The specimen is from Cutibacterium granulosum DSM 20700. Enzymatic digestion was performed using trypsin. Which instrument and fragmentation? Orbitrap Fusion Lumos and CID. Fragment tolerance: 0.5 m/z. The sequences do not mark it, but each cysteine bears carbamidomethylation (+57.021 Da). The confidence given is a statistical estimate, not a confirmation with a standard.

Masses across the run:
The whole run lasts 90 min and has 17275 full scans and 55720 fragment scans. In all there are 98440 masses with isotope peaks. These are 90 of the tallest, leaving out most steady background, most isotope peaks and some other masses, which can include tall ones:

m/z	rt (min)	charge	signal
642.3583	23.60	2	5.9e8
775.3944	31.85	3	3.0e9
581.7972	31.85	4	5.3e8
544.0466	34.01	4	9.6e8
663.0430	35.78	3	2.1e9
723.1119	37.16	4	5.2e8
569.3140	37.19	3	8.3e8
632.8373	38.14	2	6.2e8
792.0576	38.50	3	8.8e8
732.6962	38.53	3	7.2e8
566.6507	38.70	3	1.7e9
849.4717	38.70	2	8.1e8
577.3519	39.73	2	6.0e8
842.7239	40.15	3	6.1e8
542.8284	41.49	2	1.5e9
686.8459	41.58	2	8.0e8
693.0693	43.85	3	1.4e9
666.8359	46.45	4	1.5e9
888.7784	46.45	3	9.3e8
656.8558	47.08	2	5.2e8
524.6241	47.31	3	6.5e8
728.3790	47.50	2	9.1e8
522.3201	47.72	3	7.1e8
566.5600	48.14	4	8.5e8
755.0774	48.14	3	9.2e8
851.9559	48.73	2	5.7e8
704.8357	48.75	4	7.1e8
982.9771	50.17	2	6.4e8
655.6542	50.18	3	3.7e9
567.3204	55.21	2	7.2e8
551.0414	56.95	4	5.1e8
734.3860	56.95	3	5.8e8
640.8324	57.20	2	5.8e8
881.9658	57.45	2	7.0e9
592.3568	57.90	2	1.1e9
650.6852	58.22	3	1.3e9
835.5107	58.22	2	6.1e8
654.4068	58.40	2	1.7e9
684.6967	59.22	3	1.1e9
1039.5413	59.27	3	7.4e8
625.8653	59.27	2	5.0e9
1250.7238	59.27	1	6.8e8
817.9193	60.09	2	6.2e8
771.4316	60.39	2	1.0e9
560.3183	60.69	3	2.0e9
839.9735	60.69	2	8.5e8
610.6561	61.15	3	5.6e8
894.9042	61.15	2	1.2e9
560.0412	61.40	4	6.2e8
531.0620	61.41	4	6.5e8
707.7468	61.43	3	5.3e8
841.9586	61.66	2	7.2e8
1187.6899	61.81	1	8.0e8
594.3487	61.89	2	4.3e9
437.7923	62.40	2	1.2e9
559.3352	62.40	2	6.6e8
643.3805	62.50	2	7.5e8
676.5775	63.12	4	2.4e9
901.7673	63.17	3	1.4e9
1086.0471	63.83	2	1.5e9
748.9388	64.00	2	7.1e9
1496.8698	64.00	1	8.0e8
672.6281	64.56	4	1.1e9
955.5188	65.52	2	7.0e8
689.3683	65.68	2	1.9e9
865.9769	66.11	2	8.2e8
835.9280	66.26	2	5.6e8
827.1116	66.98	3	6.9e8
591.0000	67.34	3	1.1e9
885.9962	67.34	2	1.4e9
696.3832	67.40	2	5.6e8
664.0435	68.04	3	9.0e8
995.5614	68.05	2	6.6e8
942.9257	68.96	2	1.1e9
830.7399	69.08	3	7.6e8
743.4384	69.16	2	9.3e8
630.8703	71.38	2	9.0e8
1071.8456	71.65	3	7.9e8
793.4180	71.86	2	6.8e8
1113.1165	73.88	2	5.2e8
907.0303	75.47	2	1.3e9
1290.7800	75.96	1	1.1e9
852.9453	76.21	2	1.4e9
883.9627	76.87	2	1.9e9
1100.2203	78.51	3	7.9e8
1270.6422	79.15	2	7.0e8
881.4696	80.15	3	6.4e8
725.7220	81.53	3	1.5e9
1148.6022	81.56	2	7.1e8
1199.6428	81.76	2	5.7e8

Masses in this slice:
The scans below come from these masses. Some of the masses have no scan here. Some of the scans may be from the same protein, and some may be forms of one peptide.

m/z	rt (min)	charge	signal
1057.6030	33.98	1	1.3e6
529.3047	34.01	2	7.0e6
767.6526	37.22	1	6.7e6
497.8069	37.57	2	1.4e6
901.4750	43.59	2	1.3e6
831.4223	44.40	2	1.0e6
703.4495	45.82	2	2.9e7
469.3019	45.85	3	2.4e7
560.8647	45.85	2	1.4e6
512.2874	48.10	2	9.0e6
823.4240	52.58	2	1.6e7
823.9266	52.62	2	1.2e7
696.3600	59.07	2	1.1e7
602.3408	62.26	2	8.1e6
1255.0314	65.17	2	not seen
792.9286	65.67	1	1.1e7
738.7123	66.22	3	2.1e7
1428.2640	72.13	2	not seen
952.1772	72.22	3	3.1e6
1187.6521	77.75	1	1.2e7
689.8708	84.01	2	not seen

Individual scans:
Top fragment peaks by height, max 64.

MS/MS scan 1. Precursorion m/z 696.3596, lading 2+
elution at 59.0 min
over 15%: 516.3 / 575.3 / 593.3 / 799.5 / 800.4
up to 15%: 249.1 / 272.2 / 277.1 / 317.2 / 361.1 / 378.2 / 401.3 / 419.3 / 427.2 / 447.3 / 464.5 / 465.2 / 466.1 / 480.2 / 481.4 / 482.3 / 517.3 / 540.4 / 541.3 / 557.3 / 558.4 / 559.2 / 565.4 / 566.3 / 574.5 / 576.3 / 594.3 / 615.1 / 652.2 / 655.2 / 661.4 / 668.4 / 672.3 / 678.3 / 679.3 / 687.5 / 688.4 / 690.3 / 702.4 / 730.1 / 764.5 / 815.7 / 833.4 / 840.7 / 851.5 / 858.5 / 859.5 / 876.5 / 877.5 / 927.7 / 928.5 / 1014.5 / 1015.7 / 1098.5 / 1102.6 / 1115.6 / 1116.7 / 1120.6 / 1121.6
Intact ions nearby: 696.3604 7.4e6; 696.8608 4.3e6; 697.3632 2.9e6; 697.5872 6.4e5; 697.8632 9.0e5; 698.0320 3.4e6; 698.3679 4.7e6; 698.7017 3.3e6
Proposed peptides: {"YLTSQPWPFPR": "99%"}
Source protein: NAD(+) diphosphatase (H641_02217, U1F1S5)
Identified fragments: 249.1 = a2, 272.2 = y2, 277.1 = b2, 378.2 = b3, 419.3 = y3, 447.3 = b4-H2O, 464.5 = y7 2+, 516.3 = y4, 517.3 = y4 13C, 558.4 = y9 2+, 565.4 = a5, 575.3 = b5-H2O, 593.3 = b5, 594.3 = b5 13C, 672.3 = b6-H2O, 687.5 = p-H2O 2+, 702.4 = y5, 799.5 = y6, 800.4 = y6 13C, 858.5 = b7-H2O, 876.5 = b7, 877.5 = b7 13C, 1014.5 = y8, 1015.7 = y8 13C, 1115.6 = y9, 1116.7 = y9 13C, 1120.6 = b9, 1121.6 = b9 13C

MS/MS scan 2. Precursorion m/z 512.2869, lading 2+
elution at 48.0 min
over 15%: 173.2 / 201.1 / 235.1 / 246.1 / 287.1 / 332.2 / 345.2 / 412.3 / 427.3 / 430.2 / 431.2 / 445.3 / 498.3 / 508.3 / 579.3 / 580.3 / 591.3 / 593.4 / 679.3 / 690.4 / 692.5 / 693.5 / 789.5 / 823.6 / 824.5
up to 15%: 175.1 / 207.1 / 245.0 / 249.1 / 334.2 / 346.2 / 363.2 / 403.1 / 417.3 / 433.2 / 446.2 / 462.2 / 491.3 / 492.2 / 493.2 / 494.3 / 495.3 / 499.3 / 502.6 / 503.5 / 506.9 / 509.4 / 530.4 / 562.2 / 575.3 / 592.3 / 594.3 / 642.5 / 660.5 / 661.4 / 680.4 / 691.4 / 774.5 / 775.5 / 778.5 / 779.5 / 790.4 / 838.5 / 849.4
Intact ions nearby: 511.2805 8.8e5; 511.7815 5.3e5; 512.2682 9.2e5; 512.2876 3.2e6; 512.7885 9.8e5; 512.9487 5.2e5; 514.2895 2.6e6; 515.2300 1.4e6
Proposed peptides: {"SLMLAYVAR": "99%"}
Source protein: NAD(+) diphosphatase (H641_02217, U1F1S5)
Identified fragments: 173.2 = a2, 175.1 = y1, 201.1 = b2, 246.1 = y2, 332.2 = b3, 345.2 = y3, 412.3 = y7 2+, 417.3 = a4, 427.3 = b4-H2O, 445.3 = b4, 446.2 = b4 13C, 491.3 = y4-NH3, 498.3 = b5-H2O, 503.5 = p-H2O 2+, 508.3 = y4, 509.4 = y4 13C, 579.3 = y5, 580.3 = y5 13C, 661.4 = b6-H2O, 679.3 = b6, 680.4 = b6 13C, 692.5 = y6, 693.5 = y6 13C, 778.5 = b7, 779.5 = b7 13C, 823.6 = y7, 824.5 = y7 13C, 849.4 = b8

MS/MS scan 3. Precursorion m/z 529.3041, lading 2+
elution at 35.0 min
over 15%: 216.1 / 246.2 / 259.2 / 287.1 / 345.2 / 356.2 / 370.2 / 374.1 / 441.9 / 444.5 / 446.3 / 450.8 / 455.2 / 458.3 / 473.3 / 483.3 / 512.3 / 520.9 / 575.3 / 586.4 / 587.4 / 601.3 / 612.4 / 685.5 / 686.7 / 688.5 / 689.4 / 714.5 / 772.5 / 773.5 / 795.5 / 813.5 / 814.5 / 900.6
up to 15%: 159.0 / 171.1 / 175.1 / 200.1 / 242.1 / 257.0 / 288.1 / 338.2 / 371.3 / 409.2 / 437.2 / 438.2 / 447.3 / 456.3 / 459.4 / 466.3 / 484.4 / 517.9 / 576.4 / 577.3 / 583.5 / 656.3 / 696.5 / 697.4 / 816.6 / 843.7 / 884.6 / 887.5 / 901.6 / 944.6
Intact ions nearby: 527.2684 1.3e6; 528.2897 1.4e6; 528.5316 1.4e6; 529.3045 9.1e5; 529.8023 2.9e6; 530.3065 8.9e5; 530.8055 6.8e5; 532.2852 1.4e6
Proposed peptides: {"LGAQLEGTLR": "99%"}
Source protein: GNAT family acetyltransferase (L860_11210, A0A9X5LS36)
Identified fragments: 171.1 = b2, 175.1 = y1, 242.1 = b3, 370.2 = b4, 409.2 = y7 2+, 444.5 = y8 2+, 446.3 = y4, 447.3 = y4 13C, 466.3 = b5-NH3, 483.3 = b5, 484.4 = b5 13C, 575.3 = y5, 576.4 = y5 13C, 612.4 = b6, 688.5 = y6, 689.4 = y6 13C, 816.6 = y7, 887.5 = y8, 944.6 = y9

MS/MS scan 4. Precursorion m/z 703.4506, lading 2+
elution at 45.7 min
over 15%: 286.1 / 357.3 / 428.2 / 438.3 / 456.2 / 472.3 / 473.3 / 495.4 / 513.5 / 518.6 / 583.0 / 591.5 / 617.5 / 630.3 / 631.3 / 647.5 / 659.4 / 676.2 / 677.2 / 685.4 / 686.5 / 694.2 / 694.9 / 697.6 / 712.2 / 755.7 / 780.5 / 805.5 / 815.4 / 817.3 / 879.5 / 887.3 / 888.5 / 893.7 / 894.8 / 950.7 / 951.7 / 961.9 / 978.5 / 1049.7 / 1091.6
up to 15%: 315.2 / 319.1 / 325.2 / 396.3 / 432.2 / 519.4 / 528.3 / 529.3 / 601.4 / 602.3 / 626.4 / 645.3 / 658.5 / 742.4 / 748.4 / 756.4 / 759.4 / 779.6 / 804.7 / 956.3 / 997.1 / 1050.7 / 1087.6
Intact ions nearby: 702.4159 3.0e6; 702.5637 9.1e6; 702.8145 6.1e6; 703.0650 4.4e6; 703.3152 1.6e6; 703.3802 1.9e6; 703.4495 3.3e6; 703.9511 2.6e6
Proposed peptides: {"TALAVGPVALRPLK": "99%"}
Source protein: GNAT family acetyltransferase (L860_11210, A0A9X5LS36)
Identified fragments: 286.1 = b3, 357.3 = y3 or b4, 438.3 = b5-H2O, 456.2 = b5, 495.4 = b6-H2O or y4-H2O, 513.5 = y4 or b6, 617.5 = y12 2+, 626.4 = y5, 697.6 = y6, 779.6 = y7-NH3, 780.5 = b9, 893.7 = y8, 894.8 = y8 13C, 950.7 = y9, 951.7 = y9 13C, 1049.7 = y10, 1050.7 = y10 13C

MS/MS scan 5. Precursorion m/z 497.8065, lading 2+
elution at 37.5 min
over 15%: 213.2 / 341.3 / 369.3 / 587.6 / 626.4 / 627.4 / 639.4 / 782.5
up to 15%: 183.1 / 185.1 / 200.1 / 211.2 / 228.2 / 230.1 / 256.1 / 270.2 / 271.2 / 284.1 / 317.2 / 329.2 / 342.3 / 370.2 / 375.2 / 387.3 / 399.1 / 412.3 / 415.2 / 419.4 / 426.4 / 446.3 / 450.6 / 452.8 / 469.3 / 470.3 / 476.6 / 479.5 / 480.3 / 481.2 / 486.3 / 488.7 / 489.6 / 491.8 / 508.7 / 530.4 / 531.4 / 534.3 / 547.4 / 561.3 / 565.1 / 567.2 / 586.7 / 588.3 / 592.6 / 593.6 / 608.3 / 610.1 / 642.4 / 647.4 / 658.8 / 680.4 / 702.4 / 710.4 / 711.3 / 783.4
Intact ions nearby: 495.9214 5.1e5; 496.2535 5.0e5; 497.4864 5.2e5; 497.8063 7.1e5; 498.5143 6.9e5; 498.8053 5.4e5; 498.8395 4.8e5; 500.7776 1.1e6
Proposed peptides: {"LVGVPTVGPR": "98%"}
Source protein: NAD(+) diphosphatase (H641_02217, U1F1S5)
Identified fragments: 185.1 = a2, 213.2 = b2, 270.2 = b3, 329.2 = y3, 341.3 = a4, 369.3 = b4, 370.2 = b4 13C, 488.7 = p-H2O 2+, 626.4 = y6, 627.4 = y6 13C, 782.5 = y8, 783.4 = y8 13C

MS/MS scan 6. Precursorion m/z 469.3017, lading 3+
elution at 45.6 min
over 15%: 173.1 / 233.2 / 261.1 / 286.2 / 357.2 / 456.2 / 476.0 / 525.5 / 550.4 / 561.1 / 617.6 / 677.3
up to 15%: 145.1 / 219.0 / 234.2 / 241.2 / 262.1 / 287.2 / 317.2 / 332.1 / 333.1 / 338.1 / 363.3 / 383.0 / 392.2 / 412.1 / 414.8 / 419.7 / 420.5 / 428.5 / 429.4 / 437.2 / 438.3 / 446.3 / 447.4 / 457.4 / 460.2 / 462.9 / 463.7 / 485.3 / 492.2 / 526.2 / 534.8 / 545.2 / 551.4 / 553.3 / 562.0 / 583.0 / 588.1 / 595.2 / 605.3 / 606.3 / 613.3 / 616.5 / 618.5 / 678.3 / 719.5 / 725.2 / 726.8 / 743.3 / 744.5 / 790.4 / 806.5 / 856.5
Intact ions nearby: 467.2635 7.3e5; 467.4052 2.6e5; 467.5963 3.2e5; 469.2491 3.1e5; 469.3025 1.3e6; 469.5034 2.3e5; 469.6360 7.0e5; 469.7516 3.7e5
The same neutral mass as scan 4, in a different charge state and at about the same time. The peaks in common include scan 4's b3, b5 and y12 2+.
Proposed peptides: {"TALAVGPVALRPLK": "90%"}
Source protein: GNAT family acetyltransferase (L860_11210, A0A9X5LS36)
Identified fragments: 145.1 = a2, 173.1 = b2, 286.2 = b3, 357.2 = y3 or b4, 412.1 = y12 3+, 456.2 = b5, 457.4 = b5 13C, 476.0 = y9 2+, 525.5 = y10 2+ or b11 2+, 561.1 = y11 2+, 617.6 = y12 2+

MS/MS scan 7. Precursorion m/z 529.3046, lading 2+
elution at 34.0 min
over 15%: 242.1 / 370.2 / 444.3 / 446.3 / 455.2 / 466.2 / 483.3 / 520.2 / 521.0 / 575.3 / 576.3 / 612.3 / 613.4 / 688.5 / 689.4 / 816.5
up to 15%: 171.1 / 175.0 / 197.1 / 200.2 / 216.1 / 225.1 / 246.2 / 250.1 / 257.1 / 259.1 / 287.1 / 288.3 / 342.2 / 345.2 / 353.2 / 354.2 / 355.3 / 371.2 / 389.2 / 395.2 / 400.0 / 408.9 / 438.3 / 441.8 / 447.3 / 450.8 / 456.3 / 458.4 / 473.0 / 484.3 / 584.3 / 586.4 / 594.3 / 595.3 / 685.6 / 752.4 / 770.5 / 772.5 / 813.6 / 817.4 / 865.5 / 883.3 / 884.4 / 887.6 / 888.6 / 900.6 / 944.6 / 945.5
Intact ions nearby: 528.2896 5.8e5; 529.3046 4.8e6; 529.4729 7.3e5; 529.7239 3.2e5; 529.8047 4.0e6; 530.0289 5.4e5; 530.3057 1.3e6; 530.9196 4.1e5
The same precursor as scan 3. Recurring here: scan 3's y4, y5, y6, y7, y7 2+, y8, y8 2+ and y9.
Proposed peptides: {"LGAQLEGTLR": "99%"}
Source protein: GNAT family acetyltransferase (L860_11210, A0A9X5LS36)
Identified fragments: 171.1 = b2, 175.0 = y1, 242.1 = b3, 288.3 = y2 or y5 2+, 342.2 = a4, 353.2 = b4-NH3, 370.2 = b4, 389.2 = y3, 408.9 = y7 2+, 444.3 = y8 2+, 446.3 = y4, 447.3 = y4 13C, 466.2 = b5-NH3, 483.3 = b5, 484.3 = b5 13C, 520.2 = p-H2O 2+, 575.3 = y5, 576.3 = y5 13C, 584.3 = a6, 594.3 = b6-H2O, 595.3 = b6-NH3, 612.3 = b6, 613.4 = b6 13C, 688.5 = y6, 689.4 = y6 13C, 752.4 = b8-H2O, 770.5 = b8, 816.5 = y7, 817.4 = y7 13C, 865.5 = b9-H2O, 887.6 = y8, 888.6 = y8 13C, 944.6 = y9, 945.5 = y9 13C

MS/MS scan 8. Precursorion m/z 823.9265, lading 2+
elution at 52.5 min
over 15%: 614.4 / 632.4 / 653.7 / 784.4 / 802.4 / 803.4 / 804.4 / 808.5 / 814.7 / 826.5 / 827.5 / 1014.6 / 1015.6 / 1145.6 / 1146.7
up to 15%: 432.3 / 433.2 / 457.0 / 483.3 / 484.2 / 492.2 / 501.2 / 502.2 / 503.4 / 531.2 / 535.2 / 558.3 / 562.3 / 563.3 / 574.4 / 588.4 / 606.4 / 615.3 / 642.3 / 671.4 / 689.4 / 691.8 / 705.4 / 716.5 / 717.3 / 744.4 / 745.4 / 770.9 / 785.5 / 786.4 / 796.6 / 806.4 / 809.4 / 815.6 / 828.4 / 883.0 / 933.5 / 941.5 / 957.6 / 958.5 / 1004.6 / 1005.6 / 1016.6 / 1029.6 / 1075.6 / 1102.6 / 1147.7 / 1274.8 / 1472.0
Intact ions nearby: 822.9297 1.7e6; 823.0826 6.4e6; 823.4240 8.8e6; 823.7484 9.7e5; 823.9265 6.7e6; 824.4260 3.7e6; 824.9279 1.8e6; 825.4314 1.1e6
Proposed peptides: {"LTASGAMGMPSPISVAR with an M+1 precursor": "99%"}
Source protein: NAD(+) diphosphatase (H641_02217, U1F1S5)
Identified fragments: 432.3 = y4, 433.2 = y4 13C, 483.3 = b6-H2O, 501.2 = b6, 614.4 = b7-H2O, 632.4 = b7, 642.3 = y6, 671.4 = b8-H2O, 689.4 = b8, 716.5 = y15 2+, 802.4 = b9-H2O, 803.4 = b9-H2O 13C, 808.5 = y8-H2O, 814.7 = p-H2O 2+, 826.5 = y8, 957.6 = y9, 1014.6 = y10, 1015.6 = y10 13C, 1145.6 = y11

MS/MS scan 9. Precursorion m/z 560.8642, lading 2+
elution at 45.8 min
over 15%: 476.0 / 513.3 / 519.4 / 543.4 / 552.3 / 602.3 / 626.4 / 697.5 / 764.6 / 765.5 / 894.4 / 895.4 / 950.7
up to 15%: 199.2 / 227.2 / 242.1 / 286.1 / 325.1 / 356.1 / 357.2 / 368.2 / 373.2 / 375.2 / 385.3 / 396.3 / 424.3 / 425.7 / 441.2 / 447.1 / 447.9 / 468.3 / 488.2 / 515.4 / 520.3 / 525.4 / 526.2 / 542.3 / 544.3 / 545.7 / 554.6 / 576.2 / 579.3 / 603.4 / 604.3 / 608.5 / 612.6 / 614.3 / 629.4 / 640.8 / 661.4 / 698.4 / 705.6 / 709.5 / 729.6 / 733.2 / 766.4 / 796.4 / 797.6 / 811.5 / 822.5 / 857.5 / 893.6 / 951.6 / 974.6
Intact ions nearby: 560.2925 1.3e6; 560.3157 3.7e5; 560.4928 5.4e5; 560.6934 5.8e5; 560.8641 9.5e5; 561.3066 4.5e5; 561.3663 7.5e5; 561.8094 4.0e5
Against scan 4, this peptide measures about 285.17 Da lighter. Recurring here: that scan's y5, y6, y8 and y9.
Proposed peptides: {"AVGPVALRPLK": "99%"}
Source protein: GNAT family acetyltransferase (L860_11210, A0A9X5LS36)
Identified fragments: 325.1 = b4, 357.2 = y3, 424.3 = b5, 476.0 = y9 2+, 513.3 = y4, 525.4 = y10 2+, 626.4 = y5, 697.5 = y6, 698.4 = y6 13C, 764.6 = b8, 893.6 = y8, 950.7 = y9, 951.6 = y9 13C, 974.6 = b10

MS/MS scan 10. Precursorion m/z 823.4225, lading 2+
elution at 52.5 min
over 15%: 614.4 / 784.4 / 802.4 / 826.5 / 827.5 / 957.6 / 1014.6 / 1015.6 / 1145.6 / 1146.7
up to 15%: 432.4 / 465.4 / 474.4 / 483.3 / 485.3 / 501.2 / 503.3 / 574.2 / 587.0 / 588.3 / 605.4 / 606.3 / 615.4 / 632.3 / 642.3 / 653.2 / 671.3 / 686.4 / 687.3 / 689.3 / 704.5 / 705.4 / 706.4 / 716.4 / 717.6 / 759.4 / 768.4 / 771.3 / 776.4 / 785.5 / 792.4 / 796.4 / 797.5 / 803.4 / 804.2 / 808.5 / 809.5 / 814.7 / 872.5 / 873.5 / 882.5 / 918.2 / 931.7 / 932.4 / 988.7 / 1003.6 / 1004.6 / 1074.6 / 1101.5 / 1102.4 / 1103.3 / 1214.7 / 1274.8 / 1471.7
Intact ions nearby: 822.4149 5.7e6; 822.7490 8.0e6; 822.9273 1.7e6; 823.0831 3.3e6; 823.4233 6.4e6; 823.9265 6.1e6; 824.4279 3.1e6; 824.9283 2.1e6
Proposed peptides: {"LTASGAMGMPSPISVAR": "99%"}
Source protein: NAD(+) diphosphatase (H641_02217, U1F1S5)
Identified fragments: 432.4 = y4, 483.3 = b6-H2O, 501.2 = b6, 614.4 = b7-H2O, 632.3 = b7, 671.3 = b8-H2O, 689.3 = b8, 716.4 = y15 2+, 792.4 = a9, 802.4 = b9-H2O, 803.4 = b9-H2O 13C, 808.5 = y8-H2O, 814.7 = p-H2O 2+, 826.5 = y8, 827.5 = y8 13C, 957.6 = y9, 1014.6 = y10, 1015.6 = y10 13C, 1101.5 = b12, 1145.6 = y11, 1146.7 = y11 13C, 1214.7 = b13, 1471.7 = b16

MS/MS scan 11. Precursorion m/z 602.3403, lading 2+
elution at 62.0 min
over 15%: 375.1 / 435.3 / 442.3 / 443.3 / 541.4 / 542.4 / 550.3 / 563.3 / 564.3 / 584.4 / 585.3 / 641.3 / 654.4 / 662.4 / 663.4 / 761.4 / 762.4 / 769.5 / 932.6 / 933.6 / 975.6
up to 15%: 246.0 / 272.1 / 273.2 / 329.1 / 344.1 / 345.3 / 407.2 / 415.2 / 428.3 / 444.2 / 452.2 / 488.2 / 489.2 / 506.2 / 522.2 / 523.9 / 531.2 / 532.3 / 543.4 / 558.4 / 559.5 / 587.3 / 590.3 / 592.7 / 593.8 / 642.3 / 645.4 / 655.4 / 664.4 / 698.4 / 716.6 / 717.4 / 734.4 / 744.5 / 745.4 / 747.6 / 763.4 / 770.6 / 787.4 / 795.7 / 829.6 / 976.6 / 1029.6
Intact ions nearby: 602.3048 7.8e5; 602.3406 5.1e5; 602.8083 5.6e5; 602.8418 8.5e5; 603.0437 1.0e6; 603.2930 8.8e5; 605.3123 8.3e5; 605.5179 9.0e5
Proposed peptides: {"TGLYDIVPGIR": "99%"}
Source protein: GNAT family acetyltransferase (L860_11210, A0A9X5LS36)
Identified fragments: 272.1 = b3, 345.3 = y3, 407.2 = a4, 435.3 = b4, 442.3 = y4, 532.3 = b5-H2O, 541.4 = y5, 550.3 = b5, 645.4 = b6-H2O, 654.4 = y6, 655.4 = y6 13C, 734.4 = a7, 744.5 = b7-H2O, 762.4 = b7, 763.4 = b7 13C, 769.5 = y7, 770.6 = y7 13C, 932.6 = y8, 933.6 = y8 13C, 1029.6 = b10

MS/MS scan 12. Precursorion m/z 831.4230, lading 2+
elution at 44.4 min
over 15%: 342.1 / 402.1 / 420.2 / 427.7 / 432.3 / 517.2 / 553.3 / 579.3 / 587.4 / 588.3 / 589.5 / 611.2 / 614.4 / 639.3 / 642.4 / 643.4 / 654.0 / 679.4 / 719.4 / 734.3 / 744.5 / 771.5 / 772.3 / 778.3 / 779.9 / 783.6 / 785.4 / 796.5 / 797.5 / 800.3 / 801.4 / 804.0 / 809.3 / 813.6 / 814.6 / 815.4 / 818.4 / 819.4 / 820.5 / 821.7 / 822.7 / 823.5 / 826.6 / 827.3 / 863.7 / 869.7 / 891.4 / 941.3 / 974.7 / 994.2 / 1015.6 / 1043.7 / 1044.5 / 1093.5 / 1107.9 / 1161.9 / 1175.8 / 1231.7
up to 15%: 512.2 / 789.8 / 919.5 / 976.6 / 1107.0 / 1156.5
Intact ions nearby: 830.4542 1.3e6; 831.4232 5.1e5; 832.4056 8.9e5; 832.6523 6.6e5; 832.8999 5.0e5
Proposed peptides: {"LTASGAMGM(ox)PSPISVAR": "65%", "LTASGAM(ox)GMPSPISVAR": "25%"}
The site of the modification is ambiguous.
Source protein: NAD(+) diphosphatase (H641_02217, U1F1S5)
Identified fragments for the leading candidate: 432.3 = y4, 614.4 = b7-H2O, 642.4 = y6, 818.4 = b9-H2O, 822.7 = p-H2O 2+, 826.6 = y8

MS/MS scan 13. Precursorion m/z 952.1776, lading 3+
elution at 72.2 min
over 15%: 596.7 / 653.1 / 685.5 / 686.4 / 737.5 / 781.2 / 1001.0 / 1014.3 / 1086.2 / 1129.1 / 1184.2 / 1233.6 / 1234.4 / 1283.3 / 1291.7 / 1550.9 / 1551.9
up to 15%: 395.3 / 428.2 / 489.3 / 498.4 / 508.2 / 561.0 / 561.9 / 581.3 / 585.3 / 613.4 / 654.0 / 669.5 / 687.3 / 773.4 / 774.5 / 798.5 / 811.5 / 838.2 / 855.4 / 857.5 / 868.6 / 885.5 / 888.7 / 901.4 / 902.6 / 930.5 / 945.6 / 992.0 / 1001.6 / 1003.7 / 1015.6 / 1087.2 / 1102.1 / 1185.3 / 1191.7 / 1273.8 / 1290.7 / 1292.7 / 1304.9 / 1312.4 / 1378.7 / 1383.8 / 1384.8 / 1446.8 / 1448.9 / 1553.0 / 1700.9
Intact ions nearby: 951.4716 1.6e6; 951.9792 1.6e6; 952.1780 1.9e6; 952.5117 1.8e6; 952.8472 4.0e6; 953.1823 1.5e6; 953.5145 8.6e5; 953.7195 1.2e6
Proposed peptides: {"RLVEAWLHDALPAPESDVGLPVVVGQS": "90%"}
Source protein: NAD(+) diphosphatase (H641_02217, U1F1S5)
Identified fragments: 489.3 = y5, 498.4 = b4, 561.0 = b9 2+, 596.7 = b10 2+, 653.1 = b11 2+, 685.5 = y7, 798.5 = y8, 855.4 = y9, 868.6 = b7, 1191.7 = b10, 1233.6 = b23 2+, 1273.8 = b24-H2O 2+, 1304.9 = b11, 1383.8 = b12-H2O, 1384.8 = b12-NH3, 1550.9 = y16, 1551.9 = b14-H2O, 1553.0 = b14-H2O 13C

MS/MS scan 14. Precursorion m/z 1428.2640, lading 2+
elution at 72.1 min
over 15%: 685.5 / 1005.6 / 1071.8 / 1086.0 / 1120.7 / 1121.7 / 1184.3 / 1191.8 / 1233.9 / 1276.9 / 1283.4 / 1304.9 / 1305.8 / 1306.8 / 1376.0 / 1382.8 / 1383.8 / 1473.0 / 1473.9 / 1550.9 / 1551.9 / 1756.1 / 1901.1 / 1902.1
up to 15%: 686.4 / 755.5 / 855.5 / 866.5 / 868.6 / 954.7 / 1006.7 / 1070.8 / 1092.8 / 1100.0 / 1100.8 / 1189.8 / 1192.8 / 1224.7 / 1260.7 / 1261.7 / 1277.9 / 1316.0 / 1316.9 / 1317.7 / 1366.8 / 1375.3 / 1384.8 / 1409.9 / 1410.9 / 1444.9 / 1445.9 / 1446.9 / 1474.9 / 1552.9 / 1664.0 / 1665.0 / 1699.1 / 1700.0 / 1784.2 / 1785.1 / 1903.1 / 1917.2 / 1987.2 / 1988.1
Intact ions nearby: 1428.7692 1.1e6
Proposed peptides: {"RLVEAWLHDALPAPESDVGLPVVVGQS with an M+1 precursor": "90%"}
Source protein: NAD(+) diphosphatase (H641_02217, U1F1S5)
Identified fragments: 685.5 = y7, 686.4 = y7 13C, 755.5 = b6, 855.5 = y9, 868.6 = b7, 954.7 = y10, 1005.6 = b8, 1006.7 = b8 13C, 1092.8 = a9, 1120.7 = b9, 1121.7 = b9 13C, 1191.8 = b10, 1192.8 = b10 13C, 1276.9 = a11, 1304.9 = b11, 1305.8 = b11 13C, 1375.3 = b26 2+, 1382.8 = y14, 1444.9 = a13, 1473.0 = b13, 1473.9 = b13 13C, 1550.9 = y16, 1551.9 = y16 13C, 1664.0 = y17, 1665.0 = y17 13C, 1699.1 = b15, 1901.1 = b17, 1902.1 = b17 13C, 1987.2 = y20, 1988.1 = y20 13C

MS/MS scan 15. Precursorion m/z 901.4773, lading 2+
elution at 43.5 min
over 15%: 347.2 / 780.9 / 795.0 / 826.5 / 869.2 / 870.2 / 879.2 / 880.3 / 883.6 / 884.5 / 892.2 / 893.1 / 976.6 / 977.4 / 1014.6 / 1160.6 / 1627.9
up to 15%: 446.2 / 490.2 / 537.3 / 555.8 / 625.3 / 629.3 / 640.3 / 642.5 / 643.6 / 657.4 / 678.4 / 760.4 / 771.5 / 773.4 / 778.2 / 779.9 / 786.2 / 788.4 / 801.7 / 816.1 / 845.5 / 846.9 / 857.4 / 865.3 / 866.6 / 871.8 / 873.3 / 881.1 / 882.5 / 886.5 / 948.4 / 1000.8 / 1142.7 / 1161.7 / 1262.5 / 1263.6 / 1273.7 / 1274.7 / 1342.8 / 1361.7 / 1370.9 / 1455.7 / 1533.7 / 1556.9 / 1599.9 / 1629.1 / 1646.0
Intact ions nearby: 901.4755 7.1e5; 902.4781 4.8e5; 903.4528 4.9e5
Against scan 10, this peptide measures about 156.11 Da heavier. The peaks in common include that scan's y8 and y10. Shifted by that mass: that scan's b6 to 657.4 (b7 here), b7 to 788.4 (b8 here), b8 to 845.5 (b9 here), b13 to 1370.9 (b14 here), b16 to 1627.9 (b17 here).
Proposed peptides: {"RLTASGAMGMPSPISVAR": "99%"}
Source protein: NAD(+) diphosphatase (H641_02217, U1F1S5)
Identified fragments: 640.3 = b7-NH3, 642.5 = y6, 657.4 = b7, 760.4 = a8, 771.5 = b8-NH3, 788.4 = b8, 826.5 = y8, 845.5 = b9, 892.2 = p-H2O 2+, 976.6 = b10, 977.4 = b10 13C, 1014.6 = y10, 1160.6 = b12, 1161.7 = b12 13C, 1273.7 = y13, 1274.7 = y13 13C, 1370.9 = b14, 1556.9 = b16, 1599.9 = a17, 1627.9 = b17, 1629.1 = b17 13C, 1646.0 = y17

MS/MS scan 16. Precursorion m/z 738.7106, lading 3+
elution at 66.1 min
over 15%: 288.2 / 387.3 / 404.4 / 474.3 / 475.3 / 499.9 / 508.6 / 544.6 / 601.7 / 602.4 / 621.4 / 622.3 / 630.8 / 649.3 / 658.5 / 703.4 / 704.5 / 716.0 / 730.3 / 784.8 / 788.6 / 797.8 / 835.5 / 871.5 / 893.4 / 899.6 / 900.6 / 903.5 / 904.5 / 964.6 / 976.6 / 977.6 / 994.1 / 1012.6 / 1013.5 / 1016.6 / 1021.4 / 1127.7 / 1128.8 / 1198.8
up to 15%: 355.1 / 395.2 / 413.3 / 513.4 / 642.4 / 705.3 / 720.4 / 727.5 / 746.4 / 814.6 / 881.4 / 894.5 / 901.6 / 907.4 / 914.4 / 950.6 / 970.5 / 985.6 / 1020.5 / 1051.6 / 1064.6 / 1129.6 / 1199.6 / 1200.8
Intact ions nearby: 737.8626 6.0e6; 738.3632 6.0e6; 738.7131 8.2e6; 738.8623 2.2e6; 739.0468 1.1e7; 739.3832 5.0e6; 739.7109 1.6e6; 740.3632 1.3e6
Proposed peptides: {"SFRPAADGTIADIDYFSVIR": "99%"}
Source protein: GNAT family acetyltransferase (L860_11210, A0A9X5LS36)
Identified fragments: 288.2 = y2, 387.3 = y3, 474.3 = y4, 475.3 = y4 13C, 499.9 = b10-H2O 2+, 544.6 = b11 2+, 601.7 = b12 2+, 621.4 = y5, 622.3 = y5 13C, 649.3 = b13-H2O 2+, 658.5 = b13 2+, 716.0 = b14 2+, 788.6 = b15-H2O 2+, 797.8 = b15 2+, 881.4 = y7-H2O, 899.6 = y7, 900.6 = y7 13C, 903.5 = b9, 914.4 = b17 2+, 1012.6 = y8, 1013.5 = y8 13C, 1016.6 = b10, 1020.5 = b19 2+, 1127.7 = y9, 1128.8 = y9 13C, 1198.8 = y10

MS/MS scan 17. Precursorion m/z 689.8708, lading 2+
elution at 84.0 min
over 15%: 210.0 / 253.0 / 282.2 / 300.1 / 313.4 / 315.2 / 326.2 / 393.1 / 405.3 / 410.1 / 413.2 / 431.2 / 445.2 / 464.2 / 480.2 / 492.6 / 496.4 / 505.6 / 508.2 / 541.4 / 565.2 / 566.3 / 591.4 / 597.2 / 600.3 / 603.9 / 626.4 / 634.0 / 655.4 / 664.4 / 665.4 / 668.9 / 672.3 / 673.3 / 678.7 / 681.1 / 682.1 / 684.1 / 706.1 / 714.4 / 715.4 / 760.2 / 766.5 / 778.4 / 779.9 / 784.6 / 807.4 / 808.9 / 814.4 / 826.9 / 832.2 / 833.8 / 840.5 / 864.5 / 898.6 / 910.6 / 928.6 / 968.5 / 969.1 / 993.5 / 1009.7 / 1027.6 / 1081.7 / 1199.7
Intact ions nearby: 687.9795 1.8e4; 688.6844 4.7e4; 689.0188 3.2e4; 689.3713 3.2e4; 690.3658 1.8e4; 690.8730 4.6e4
Proposed peptides: no peptide assigned

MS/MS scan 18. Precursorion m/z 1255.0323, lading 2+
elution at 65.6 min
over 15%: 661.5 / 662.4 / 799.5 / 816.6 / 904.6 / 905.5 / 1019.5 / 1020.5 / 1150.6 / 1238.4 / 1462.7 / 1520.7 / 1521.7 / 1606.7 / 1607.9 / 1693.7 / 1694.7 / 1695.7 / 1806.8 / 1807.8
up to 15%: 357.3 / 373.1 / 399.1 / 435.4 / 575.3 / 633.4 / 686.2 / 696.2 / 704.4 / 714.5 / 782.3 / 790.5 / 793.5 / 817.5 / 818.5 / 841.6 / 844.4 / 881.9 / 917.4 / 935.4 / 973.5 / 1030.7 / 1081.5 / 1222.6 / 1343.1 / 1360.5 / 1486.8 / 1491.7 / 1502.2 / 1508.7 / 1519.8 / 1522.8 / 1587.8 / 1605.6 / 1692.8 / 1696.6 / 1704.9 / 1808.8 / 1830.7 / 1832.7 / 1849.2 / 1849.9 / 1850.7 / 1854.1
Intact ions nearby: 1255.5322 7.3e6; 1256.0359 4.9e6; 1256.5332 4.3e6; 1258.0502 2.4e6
Proposed peptides: unidentified

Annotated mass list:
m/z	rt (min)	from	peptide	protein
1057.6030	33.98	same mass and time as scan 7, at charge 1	LGAQLEGTLR	GNAT family acetyltransferase (A0A9X5LS36)
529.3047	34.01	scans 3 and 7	LGAQLEGTLR	GNAT family acetyltransferase (A0A9X5LS36)
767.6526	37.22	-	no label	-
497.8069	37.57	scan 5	LVGVPTVGPR	NAD(+) diphosphatase (U1F1S5)
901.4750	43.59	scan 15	RLTASGAMGMPSPISVAR	NAD(+) diphosphatase (U1F1S5)
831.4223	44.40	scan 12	LTASGAMGM(ox)PSPISVAR (site uncertain)	NAD(+) diphosphatase (U1F1S5)
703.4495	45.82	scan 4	TALAVGPVALRPLK	GNAT family acetyltransferase (A0A9X5LS36)
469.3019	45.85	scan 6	TALAVGPVALRPLK	GNAT family acetyltransferase (A0A9X5LS36)
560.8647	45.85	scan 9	AVGPVALRPLK	GNAT family acetyltransferase (A0A9X5LS36)
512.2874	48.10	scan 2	SLMLAYVAR	NAD(+) diphosphatase (U1F1S5)
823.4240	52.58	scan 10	LTASGAMGMPSPISVAR	NAD(+) diphosphatase (U1F1S5)
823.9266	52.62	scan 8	LTASGAMGMPSPISVAR with an M+1 precursor	NAD(+) diphosphatase (U1F1S5)
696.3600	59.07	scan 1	YLTSQPWPFPR	NAD(+) diphosphatase (U1F1S5)
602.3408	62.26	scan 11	TGLYDIVPGIR	GNAT family acetyltransferase (A0A9X5LS36)
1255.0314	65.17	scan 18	no label	-
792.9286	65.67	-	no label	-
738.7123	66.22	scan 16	SFRPAADGTIADIDYFSVIR	GNAT family acetyltransferase (A0A9X5LS36)
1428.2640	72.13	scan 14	RLVEAWLHDALPAPESDVGLPVVVGQS with an M+1 precursor	NAD(+) diphosphatase (U1F1S5)
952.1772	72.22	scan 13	RLVEAWLHDALPAPESDVGLPVVVGQS	NAD(+) diphosphatase (U1F1S5)
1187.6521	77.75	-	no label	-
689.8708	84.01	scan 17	no label	-

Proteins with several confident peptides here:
- Scans 1, 2, 5, 8, 10, 12, 13, 14 and 15: 6 peptides of NAD(+) diphosphatase (H641_02217, U1F1S5). These scans cover residues 55-64, 251-270 and 295-339 of its 339 residues.
- Scans 3, 4, 6, 7, 9, 11 and 16: 5 peptides of GNAT family acetyltransferase (L860_11210, A0A9X5LS36). These scans cover residues 2-15, 73-83 and 139-168 of its 187 residues.